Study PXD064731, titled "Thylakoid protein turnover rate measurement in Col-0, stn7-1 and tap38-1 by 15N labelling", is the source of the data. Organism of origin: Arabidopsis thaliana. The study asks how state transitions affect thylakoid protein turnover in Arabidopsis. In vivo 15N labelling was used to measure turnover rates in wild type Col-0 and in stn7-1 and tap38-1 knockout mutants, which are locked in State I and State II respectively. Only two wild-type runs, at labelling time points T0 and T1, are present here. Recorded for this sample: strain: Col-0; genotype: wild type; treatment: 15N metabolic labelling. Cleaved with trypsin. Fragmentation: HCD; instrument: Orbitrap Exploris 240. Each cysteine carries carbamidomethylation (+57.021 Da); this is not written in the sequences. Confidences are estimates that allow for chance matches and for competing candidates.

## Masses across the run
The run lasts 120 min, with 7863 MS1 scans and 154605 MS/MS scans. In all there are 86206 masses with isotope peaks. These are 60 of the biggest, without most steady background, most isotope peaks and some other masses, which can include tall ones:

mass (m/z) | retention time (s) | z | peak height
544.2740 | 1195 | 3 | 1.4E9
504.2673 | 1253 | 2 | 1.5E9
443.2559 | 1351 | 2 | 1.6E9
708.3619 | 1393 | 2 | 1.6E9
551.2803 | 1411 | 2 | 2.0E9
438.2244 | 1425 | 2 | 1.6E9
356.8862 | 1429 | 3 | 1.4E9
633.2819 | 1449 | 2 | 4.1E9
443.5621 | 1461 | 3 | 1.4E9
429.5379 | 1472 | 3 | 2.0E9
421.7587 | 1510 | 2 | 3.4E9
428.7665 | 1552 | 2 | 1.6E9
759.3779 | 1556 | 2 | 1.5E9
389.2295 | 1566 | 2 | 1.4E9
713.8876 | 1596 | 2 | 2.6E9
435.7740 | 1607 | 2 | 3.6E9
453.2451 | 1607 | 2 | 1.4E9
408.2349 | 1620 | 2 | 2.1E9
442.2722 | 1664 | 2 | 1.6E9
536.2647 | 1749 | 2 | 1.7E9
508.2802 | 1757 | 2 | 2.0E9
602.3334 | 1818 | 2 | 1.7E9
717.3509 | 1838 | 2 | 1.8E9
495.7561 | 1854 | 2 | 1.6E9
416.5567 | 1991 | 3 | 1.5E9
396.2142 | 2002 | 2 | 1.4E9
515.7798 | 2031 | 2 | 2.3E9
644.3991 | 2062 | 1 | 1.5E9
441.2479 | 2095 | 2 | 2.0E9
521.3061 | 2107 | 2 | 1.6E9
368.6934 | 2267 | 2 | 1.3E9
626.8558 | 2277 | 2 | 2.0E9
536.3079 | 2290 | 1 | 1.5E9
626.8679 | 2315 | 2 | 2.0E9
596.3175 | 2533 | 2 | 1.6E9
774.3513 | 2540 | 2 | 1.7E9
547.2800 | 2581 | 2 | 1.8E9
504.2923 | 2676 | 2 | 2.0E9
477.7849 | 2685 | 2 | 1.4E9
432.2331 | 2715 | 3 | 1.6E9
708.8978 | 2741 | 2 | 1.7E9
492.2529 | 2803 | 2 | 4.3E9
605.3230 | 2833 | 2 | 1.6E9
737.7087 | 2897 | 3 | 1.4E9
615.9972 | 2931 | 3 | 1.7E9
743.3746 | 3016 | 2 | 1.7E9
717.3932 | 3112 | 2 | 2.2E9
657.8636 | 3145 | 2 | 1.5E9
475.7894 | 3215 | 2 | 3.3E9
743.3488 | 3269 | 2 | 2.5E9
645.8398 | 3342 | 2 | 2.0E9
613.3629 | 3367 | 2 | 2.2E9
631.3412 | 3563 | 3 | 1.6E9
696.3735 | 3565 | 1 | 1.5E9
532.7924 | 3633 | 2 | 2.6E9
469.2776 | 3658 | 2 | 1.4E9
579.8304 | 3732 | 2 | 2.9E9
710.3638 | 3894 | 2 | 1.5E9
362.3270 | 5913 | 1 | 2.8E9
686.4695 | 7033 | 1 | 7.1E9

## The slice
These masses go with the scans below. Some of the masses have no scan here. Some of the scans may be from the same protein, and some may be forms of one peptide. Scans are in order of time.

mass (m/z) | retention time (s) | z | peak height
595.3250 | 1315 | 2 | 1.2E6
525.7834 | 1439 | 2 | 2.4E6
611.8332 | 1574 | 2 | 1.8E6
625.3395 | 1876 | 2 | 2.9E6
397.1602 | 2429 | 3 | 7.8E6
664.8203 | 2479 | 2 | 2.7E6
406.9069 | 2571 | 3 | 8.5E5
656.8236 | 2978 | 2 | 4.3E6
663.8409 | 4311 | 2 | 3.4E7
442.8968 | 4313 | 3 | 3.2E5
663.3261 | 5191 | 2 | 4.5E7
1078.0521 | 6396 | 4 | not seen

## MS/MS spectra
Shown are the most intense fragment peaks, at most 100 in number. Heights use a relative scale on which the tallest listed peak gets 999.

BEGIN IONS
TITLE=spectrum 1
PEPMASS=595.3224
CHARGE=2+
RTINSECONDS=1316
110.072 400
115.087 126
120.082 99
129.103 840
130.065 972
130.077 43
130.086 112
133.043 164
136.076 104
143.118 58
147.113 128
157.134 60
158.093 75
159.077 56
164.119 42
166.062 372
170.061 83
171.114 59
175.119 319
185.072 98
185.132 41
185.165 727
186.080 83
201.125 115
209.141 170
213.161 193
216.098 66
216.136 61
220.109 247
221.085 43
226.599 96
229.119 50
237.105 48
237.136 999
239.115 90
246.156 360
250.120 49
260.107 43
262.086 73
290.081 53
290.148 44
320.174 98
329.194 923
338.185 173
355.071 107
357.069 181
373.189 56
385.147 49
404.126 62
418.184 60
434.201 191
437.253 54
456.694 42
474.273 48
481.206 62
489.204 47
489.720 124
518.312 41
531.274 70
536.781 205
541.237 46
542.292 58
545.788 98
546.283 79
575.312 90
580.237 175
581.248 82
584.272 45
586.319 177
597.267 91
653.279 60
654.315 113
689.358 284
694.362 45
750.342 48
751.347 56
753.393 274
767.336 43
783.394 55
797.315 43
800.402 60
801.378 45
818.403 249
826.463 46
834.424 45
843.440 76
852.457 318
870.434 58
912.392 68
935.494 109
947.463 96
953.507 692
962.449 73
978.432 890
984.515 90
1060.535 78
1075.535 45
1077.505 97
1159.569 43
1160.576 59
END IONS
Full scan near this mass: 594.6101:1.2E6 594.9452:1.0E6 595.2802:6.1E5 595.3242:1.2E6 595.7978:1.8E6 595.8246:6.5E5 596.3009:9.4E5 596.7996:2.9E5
Candidate peptides:
1. VHTVVLN[Ammonia-loss]DPGR [0.70]
2. anything else [0.30]
Protein: Photosystem II CP47 reaction center protein (psbB, P56777), if the peptide is right
Peaks accounted for: y1 at 175.12; y3 at 329.19; y5 at 541.24; y6 at 654.32; y7 at 753.39; y8 at 852.46; y9 at 953.51; y10^2+ at 545.79; b2 at 237.14; b3 at 338.19; b4 at 437.25; y1-NH3 at 158.09; y9-H2O at 935.49; y10-H2O^2+ at 536.78; b3-H2O at 320.17; b5-H2O at 518.31; b8-H2O at 843.44; a2 at 209.14; prec-H2O^2+ at 586.32; immonium H at 110.07

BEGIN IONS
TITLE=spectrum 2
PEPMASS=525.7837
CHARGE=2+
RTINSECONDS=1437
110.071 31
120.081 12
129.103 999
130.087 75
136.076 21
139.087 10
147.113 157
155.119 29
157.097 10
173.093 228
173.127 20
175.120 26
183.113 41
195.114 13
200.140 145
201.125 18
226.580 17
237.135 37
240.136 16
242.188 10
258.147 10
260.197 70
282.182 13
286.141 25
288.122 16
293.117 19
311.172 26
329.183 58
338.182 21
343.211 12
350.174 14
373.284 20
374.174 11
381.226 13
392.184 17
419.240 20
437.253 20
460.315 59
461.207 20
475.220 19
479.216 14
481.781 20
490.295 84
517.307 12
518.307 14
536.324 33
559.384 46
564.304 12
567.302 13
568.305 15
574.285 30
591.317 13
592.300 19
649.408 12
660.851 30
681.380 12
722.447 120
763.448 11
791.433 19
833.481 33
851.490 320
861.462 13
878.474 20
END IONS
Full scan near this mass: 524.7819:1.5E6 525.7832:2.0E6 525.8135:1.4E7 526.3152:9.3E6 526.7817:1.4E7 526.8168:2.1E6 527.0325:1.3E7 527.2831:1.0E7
Candidate peptides:
1. VHTVVLNDPG [0.90]
Protein: Photosystem II CP47 reaction center protein (psbB, P56777)
Peaks accounted for: y2 at 173.09; y3 at 288.12; b2 at 237.14; b3 at 338.18; b4 at 437.25; b5 at 536.32; b6 at 649.41; b7 at 763.45; b8 at 878.47; b4-H2O at 419.24; b5-H2O at 518.31; b8-NH3 at 861.46; immonium H at 110.07

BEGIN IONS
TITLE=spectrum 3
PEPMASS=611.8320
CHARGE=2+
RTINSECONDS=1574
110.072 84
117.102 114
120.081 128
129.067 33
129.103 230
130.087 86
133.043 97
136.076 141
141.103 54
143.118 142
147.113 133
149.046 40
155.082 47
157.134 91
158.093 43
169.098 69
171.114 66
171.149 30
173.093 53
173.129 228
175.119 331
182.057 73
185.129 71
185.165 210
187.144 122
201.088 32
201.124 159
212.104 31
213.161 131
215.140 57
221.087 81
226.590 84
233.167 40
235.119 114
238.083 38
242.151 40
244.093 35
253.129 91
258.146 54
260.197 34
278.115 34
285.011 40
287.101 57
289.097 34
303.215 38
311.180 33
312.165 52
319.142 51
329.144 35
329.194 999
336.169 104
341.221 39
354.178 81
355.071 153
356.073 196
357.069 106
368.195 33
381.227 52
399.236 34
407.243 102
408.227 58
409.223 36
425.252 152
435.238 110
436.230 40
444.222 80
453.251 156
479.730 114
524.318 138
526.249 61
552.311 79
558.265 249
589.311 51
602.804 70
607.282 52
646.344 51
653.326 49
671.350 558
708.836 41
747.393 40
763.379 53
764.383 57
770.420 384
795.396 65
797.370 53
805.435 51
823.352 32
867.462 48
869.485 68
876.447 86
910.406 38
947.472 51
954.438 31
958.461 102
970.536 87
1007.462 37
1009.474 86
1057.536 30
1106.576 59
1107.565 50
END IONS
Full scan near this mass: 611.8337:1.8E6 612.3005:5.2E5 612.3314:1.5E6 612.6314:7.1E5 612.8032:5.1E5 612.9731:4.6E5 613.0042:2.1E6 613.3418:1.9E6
Candidate peptides:
1. VH[Oxidation]TVVLNDPGR [0.75]
2. anything else [0.25]
Protein: Photosystem II CP47 reaction center protein (psbB, P56777), if the peptide is right
Peaks accounted for: y1 at 175.12; y3 at 329.19; y4 at 444.22; y5 at 558.27; y6 at 671.35; y7 at 770.42; y8 at 869.49; y9 at 970.54; b2 at 253.13; b3 at 354.18; b4 at 453.25; b5 at 552.31; y1-NH3 at 158.09; y3-NH3 at 312.17; y10-NH3 at 1106.58; b2-H2O at 235.12; b3-H2O at 336.17; a4 at 425.25; a5 at 524.32; immonium H at 110.07

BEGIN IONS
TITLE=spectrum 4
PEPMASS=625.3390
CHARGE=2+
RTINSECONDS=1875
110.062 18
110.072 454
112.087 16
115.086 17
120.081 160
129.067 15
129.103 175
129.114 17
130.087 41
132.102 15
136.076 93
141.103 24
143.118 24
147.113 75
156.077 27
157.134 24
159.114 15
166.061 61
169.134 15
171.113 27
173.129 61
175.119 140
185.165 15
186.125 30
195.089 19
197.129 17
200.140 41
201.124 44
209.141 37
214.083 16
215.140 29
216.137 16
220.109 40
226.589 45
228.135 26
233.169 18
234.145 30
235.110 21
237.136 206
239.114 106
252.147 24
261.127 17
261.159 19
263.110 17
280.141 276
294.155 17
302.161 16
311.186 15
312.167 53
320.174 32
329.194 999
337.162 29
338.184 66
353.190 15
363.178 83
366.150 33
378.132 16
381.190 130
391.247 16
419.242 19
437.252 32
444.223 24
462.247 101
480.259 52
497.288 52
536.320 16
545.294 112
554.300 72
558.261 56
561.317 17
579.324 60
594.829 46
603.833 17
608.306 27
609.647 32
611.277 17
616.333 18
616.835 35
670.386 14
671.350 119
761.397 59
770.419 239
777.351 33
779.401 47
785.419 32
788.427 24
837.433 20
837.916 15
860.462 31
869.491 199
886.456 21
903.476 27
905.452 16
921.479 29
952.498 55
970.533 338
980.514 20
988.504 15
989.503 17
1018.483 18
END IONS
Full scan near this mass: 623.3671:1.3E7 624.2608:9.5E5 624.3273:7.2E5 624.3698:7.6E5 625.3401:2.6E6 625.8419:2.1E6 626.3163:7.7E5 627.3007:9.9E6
Candidate peptides:
1. [Carbamyl]-VHTVVLNDPGR [0.90]
Protein: Photosystem II CP47 reaction center protein (psbB, P56777)
Peaks accounted for: y1 at 175.12; y3 at 329.19; y4 at 444.22; y5 at 558.26; y6 at 671.35; y7 at 770.42; y8 at 869.49; y9 at 970.53; y10^2+ at 554.30; b2 at 280.14; b3 at 381.19; b4 at 480.26; b5 at 579.32; b8 at 921.48; y3-H2O at 311.19; y3-NH3 at 312.17; y10-H2O^2+ at 545.29; b3-H2O at 363.18; b4-H2O at 462.25; b5-H2O at 561.32; b8-H2O at 903.48; a1 at 115.09; a2 at 252.15; a3 at 353.19; prec-H2O^2+ at 616.33; TV-CO internal at 173.13; LN-CO internal at 200.14; TV internal at 201.12; LN internal at 228.14; HT internal at 239.11; HTV-H2O internal at 320.17; HTV internal at 338.18; HTVV internal at 437.25; immonium H at 110.07; immonium R-NH3 at 112.09; immonium R at 129.11

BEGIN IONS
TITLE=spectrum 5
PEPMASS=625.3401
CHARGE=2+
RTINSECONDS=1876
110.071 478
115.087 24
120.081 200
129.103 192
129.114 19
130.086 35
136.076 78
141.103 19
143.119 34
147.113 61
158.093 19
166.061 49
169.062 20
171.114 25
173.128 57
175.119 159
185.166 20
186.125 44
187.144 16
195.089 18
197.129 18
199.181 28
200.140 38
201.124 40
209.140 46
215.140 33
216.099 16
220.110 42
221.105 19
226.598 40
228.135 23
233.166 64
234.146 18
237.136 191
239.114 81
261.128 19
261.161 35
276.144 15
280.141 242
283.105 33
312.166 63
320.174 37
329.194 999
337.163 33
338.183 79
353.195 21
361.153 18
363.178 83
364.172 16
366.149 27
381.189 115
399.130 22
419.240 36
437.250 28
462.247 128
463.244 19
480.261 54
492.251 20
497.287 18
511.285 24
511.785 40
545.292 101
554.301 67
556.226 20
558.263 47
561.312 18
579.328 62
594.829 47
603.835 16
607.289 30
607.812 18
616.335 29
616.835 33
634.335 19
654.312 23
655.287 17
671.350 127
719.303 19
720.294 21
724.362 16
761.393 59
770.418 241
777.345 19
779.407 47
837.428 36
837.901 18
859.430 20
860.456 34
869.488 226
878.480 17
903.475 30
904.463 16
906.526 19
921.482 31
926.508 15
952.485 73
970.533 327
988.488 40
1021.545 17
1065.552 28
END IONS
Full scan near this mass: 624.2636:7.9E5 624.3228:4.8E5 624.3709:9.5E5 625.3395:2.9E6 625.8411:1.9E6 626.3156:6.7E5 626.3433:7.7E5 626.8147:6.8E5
The same precursor as scan 4 and at about the same time. The peaks in common include that scan's y1, y3, y5, y6, y7, y8, y9 and y10^2+.
Candidate peptides:
1. [Carbamyl]-VHTVVLNDPGR [0.90]
Protein: Photosystem II CP47 reaction center protein (psbB, P56777)
Peaks accounted for: y1 at 175.12; y3 at 329.19; y5 at 558.26; y6 at 671.35; y7 at 770.42; y8 at 869.49; y9 at 970.53; y10^2+ at 554.30; b2 at 280.14; b3 at 381.19; b4 at 480.26; b5 at 579.33; b8 at 921.48; y1-NH3 at 158.09; y3-NH3 at 312.17; y10-H2O^2+ at 545.29; b3-H2O at 363.18; b4-H2O at 462.25; b5-H2O at 561.31; b8-H2O at 903.48; b8-NH3 at 904.46; a1 at 115.09; a3 at 353.20; prec-H2O^2+ at 616.34; TV-CO internal at 173.13; LN-CO internal at 200.14; TV internal at 201.12; HT-H2O internal at 221.11; LN internal at 228.14; HT internal at 239.11; HTV-H2O internal at 320.17; HTV internal at 338.18; HTVV internal at 437.25; immonium H at 110.07; immonium R at 129.11; prec-H2O^2+ M+1 at 616.84

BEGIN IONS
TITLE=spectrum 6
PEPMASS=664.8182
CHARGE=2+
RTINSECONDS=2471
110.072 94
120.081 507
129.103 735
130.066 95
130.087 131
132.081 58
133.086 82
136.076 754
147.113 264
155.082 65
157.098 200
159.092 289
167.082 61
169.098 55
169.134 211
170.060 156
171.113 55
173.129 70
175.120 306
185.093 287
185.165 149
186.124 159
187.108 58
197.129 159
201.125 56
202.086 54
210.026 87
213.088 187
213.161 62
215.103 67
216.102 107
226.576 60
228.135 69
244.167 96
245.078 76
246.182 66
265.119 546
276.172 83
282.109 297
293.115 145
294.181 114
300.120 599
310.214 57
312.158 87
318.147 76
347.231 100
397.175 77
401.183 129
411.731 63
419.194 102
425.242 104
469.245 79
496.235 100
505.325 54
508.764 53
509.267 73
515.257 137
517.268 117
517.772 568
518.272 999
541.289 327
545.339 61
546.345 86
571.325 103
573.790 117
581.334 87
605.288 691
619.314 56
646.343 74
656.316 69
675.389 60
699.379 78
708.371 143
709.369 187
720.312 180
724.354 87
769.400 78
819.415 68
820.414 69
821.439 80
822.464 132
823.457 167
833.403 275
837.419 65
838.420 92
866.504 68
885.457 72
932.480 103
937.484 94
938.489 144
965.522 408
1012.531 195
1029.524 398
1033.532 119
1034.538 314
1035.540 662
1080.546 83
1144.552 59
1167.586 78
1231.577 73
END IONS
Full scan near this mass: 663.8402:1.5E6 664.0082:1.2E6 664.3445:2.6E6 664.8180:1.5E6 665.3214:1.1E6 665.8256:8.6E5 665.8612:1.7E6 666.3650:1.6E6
Candidate peptides:
1. PSDPVLDPM[Oxidation]WR [0.75]
2. PSDPVLDPMW[Oxidation]R [0.20]
The site of the modification is ambiguous.
Protein: Photosystem II CP47 reaction center protein (psbB, P56777)
Peaks accounted for (top candidate): y1 at 175.12; y4 at 605.29; y5 at 720.31; y6 at 833.40; y7 at 932.48; y8 at 1029.52; y8^2+ at 515.26; y9 at 1144.55; y10 at 1231.58; b2 at 185.09; b3 at 300.12; b4 at 397.18; b5 at 496.24; b7 at 724.35; y4-CH4SO at 541.29; y6-CH4SO at 769.40; y8-CH4SO at 965.52; y9-CH4SO at 1080.55; y10-CH4SO at 1167.59; b2-H2O at 167.08; b3-H2O at 282.11; a2 at 157.10; prec-NH3^2+ at 656.32; PVL internal at 310.21; DPV internal at 312.16; DPVL internal at 425.24; immonium W at 159.09

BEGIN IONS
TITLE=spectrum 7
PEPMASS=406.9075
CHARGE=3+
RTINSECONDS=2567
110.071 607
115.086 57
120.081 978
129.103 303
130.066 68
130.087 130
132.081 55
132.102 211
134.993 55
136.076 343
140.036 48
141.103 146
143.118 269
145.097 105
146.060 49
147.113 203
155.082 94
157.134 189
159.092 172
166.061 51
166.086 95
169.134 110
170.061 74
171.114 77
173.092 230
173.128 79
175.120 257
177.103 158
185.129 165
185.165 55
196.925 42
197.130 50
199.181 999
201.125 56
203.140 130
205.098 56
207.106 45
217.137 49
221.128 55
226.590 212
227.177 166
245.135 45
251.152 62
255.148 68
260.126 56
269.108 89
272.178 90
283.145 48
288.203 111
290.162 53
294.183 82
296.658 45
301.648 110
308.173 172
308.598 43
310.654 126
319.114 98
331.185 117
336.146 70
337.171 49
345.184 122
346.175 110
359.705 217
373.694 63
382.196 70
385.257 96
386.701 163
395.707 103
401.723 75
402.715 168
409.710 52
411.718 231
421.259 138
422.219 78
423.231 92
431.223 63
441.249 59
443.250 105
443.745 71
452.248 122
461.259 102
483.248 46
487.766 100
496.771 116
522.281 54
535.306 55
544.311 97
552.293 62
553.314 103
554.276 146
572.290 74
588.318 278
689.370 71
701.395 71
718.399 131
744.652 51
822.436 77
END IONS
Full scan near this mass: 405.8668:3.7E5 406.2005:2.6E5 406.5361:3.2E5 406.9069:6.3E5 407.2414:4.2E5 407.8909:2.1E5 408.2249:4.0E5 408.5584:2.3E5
Candidate peptides:
1. LLAVHIMHTAL [0.99]
Protein: Photosystem II CP47 reaction center protein (psbB, P56777)
Peaks accounted for: y1 at 132.10; y2 at 203.14; y4 at 441.25; y4^2+ at 221.13; y5 at 572.29; y7 at 822.44; y7^2+ at 411.72; y8^2+ at 461.26; y9^2+ at 496.77; y10^2+ at 553.31; b2 at 227.18; b10^2+ at 544.31; y2-H2O at 185.13; y4-H2O at 423.23; y5-H2O at 554.28; y7-H2O^2+ at 402.72; y8-H2O^2+ at 452.25; y9-H2O^2+ at 487.77; b10-H2O^2+ at 535.31; a2 at 199.18; AVH internal at 308.17; HIM internal at 382.20; LAVH internal at 421.26; immonium H at 110.07

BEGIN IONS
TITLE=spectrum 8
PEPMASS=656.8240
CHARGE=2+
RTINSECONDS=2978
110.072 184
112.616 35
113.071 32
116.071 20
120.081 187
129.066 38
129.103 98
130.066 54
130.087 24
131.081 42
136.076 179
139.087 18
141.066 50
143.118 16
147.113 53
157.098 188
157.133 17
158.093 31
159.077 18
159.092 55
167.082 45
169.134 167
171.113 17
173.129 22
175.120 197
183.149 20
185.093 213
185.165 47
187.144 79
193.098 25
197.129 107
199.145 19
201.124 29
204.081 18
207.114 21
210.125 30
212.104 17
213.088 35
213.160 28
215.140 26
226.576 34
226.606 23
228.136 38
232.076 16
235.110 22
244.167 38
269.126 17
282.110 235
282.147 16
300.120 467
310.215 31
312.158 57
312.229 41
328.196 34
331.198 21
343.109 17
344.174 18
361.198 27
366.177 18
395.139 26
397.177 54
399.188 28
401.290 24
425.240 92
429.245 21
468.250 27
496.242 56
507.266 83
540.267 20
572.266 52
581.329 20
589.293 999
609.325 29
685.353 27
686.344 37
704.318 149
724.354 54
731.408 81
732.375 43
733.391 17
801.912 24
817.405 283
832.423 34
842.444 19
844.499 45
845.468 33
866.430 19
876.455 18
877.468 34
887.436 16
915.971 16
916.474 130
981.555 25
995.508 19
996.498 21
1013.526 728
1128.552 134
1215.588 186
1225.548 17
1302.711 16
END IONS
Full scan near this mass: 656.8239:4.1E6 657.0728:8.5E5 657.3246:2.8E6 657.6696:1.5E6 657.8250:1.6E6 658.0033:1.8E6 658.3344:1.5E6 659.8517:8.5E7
Candidate peptides:
1. PSDPVLDPMWR [0.99]
Protein: Photosystem II CP47 reaction center protein (psbB, P56777)
Peaks accounted for: y1 at 175.12; y2 at 361.20; y4 at 589.29; y5 at 704.32; y6 at 817.41; y7 at 916.47; y8 at 1013.53; y8^2+ at 507.27; y9 at 1128.55; y10 at 1215.59; b2 at 185.09; b3 at 300.12; b4 at 397.18; b5 at 496.24; b6 at 609.33; b7 at 724.35; y1-NH3 at 158.09; y2-NH3 at 344.17; y4-NH3 at 572.27; y8-H2O at 995.51; y8-NH3 at 996.50; b2-H2O at 167.08; b3-H2O at 282.11; a2 at 157.10; a5 at 468.25; a6 at 581.33; PV-CO internal at 169.13; VL-CO internal at 185.17; PV internal at 197.13; DP internal at 213.09; VL internal at 213.16; PVL internal at 310.22; DPV internal at 312.16; SDPV internal at 399.19; DPVL internal at 425.24; immonium W at 159.09

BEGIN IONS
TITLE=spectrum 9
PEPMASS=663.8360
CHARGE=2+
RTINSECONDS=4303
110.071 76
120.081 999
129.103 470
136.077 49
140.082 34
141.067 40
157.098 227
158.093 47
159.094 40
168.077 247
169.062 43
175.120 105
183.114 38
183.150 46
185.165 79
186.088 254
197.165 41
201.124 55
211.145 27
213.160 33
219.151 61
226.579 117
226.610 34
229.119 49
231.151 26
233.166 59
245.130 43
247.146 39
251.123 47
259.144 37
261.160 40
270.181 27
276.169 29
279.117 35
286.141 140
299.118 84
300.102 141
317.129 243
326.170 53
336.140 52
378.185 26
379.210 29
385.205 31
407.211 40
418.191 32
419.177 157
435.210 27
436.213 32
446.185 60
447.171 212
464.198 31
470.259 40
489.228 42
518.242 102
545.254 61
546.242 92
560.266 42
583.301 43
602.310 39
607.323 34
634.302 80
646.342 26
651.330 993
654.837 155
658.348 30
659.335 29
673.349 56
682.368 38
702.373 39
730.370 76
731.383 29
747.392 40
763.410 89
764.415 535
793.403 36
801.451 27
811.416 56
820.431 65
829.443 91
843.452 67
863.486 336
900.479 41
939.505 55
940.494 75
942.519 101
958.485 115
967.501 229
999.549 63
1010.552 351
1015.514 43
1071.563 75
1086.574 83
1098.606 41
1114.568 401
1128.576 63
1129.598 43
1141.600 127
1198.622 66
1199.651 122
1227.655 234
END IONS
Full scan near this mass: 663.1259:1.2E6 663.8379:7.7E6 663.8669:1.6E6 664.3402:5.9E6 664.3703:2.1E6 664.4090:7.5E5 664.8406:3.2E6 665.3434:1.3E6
Candidate peptides:
1. QGMFVIPFMTR [0.99]
Protein: Photosystem II CP47 reaction center protein (psbB, P56777)
Peaks accounted for: y1 at 175.12; y2 at 276.17; y3 at 407.21; y5 at 651.33; y5^2+ at 326.17; y6 at 764.42; y7 at 863.49; y8 at 1010.55; y9 at 1141.60; y10 at 1198.62; b2 at 186.09; b3 at 317.13; b4 at 464.20; y2-NH3 at 259.14; y5-NH3 at 634.30; y6-NH3 at 747.39; b2-H2O at 168.08; b2-NH3 at 169.06; b3-H2O at 299.12; b3-NH3 at 300.10; b4-H2O at 446.19; b4-NH3 at 447.17; b5-H2O at 545.25; b5-NH3 at 546.24; b6-H2O at 658.35; a2 at 158.09; prec-H2O^2+ at 654.84; IP-CO internal at 183.15; VI-CO internal at 185.17; IP internal at 211.15; VI internal at 213.16; FV-CO internal at 219.15; PF internal at 245.13; FV internal at 247.15; MF-CO internal at 251.12; MF internal at 279.12; GMF internal at 336.14; MFV internal at 378.19; GMFV internal at 435.21; immonium F at 120.08

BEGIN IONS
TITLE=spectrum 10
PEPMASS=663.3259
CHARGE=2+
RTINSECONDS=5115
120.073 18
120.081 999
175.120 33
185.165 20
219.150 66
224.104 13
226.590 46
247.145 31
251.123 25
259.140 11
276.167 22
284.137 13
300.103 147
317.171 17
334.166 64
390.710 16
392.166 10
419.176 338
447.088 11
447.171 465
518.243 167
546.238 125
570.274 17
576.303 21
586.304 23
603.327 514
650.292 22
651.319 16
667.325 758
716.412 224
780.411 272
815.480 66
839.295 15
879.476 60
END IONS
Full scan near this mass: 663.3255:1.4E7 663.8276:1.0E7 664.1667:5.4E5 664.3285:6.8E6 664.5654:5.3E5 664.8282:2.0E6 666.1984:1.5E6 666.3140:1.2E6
Candidate peptides:
1. [Gln->pyro-Glu]-QGMFVIPFM[Oxidation]TR [0.99]
Protein: Photosystem II CP47 reaction center protein (psbB, P56777)
Peaks accounted for: y1 at 175.12; y2 at 276.17; y4 at 570.27; y5 at 667.33; y5^2+ at 334.17; y6 at 780.41; y6^2+ at 390.71; y7 at 879.48; b3 at 300.10; b4 at 447.17; b5 at 546.24; y2-NH3 at 259.14; y5-CH4SO at 603.33; y6-CH4SO at 716.41; y7-CH4SO at 815.48; a4 at 419.18; a5 at 518.24; FV-CO internal at 219.15; FV internal at 247.15; PFM[Oxidation] internal at 392.17; immonium F at 120.08

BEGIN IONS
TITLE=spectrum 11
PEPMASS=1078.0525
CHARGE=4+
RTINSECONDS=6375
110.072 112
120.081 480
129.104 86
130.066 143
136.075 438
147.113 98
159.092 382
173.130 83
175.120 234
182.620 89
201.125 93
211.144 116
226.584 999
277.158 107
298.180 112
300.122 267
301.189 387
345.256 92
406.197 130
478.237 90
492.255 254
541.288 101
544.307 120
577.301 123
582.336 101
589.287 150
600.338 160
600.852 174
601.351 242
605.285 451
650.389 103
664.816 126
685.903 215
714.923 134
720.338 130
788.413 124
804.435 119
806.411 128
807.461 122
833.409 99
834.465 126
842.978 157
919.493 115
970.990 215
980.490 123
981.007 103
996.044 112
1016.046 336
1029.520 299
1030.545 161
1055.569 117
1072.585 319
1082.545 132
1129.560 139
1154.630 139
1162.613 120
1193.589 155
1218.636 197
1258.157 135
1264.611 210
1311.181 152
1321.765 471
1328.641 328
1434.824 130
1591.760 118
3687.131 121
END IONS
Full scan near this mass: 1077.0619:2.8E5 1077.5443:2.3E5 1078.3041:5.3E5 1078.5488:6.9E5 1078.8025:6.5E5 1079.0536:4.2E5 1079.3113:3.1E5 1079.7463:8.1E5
Candidate peptides:
1. LLAVHIMHTALVAGWAGSMALYELAVFDPSDPVLDPM[Oxidation]WR [0.90]
Protein: Photosystem II CP47 reaction center protein (psbB, P56777)
Peaks accounted for: y1 at 175.12; y4 at 605.29; y6 at 833.41; y8 at 1029.52; y11 at 1328.64; y11^2+ at 664.82; b10^2+ at 544.31; b11^2+ at 600.85; b12^2+ at 650.39; b13^2+ at 685.90; b15^2+ at 807.46; b16^2+ at 842.98; b20^2+ at 1016.05; b21^2+ at 1072.59; b23^2+ at 1218.64; y4-CH4SO at 541.29; DPS internal at 300.12; LYE internal at 406.20; immonium H at 110.07; immonium F at 120.08; immonium Y at 136.08; immonium W at 159.09; b11^2+ M+1 at 601.35

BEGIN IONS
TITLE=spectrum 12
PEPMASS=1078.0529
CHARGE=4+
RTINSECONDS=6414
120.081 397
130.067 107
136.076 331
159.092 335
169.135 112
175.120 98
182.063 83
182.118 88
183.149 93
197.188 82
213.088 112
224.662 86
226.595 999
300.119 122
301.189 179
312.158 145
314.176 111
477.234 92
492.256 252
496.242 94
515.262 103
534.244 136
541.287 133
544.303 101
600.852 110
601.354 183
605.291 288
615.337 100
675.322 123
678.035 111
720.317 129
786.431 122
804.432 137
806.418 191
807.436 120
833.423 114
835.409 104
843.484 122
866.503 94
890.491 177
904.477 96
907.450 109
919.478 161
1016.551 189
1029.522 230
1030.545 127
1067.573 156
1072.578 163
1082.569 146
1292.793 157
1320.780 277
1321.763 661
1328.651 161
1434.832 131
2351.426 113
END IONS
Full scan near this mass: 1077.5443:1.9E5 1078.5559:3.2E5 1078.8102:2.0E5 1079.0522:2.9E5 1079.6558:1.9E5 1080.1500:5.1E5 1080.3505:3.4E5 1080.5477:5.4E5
The same precursor as scan 11. The peaks in common include scan 11's b10^2+, b11^2+, b21^2+, y1, y4, y8 and y11.
Candidate peptides:
1. LLAVHIMHTALVAGWAGSMALYELAVFDPSDPVLDPM[Oxidation]WR [0.60]
2. anything else [0.40]
Protein: Photosystem II CP47 reaction center protein (psbB, P56777), if the peptide is right
Peaks accounted for: y1 at 175.12; y4 at 605.29; y5 at 720.32; y8 at 1029.52; y8^2+ at 515.26; y11 at 1328.65; b10^2+ at 544.30; b11^2+ at 600.85; b21^2+ at 1072.58; y4-CH4SO at 541.29; DPS internal at 300.12; DPV internal at 312.16; ALYE internal at 477.23; PSDPV internal at 496.24; immonium F at 120.08; immonium Y at 136.08; immonium W at 159.09

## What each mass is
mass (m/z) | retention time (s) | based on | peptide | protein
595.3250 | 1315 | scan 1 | VHTVVLN[Ammonia-loss]DPGR (uncertain) | psbB, if the peptide is right
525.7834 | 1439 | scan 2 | VHTVVLNDPG | psbB
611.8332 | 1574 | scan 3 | VH[Oxidation]TVVLNDPGR (uncertain) | psbB, if the peptide is right
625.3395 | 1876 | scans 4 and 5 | [Carbamyl]-VHTVVLNDPGR | psbB
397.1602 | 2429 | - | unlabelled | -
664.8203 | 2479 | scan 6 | PSDPVLDPM[Oxidation]WR (site uncertain) | psbB
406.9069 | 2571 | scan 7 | LLAVHIMHTAL | psbB
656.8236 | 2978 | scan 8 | PSDPVLDPMWR | psbB
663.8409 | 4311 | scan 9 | QGMFVIPFMTR | psbB
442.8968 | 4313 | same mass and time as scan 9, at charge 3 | QGMFVIPFMTR | psbB
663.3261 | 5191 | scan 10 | [Gln->pyro-Glu]-QGMFVIPFM[Oxidation]TR | psbB
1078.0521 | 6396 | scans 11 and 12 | LLAVHIMHTALVAGWAGSMALYELAVFDPSDPVLDPM[Oxidation]WR | psbB

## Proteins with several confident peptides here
- Scans 2, 4, 5, 6, 7, 8, 9, 10 and 11: 6 peptides of Photosystem II CP47 reaction center protein (psbB, P56777). These scans cover residues 8-68 of its 508 residues. Scans 1, 3 and 12 may belong here too.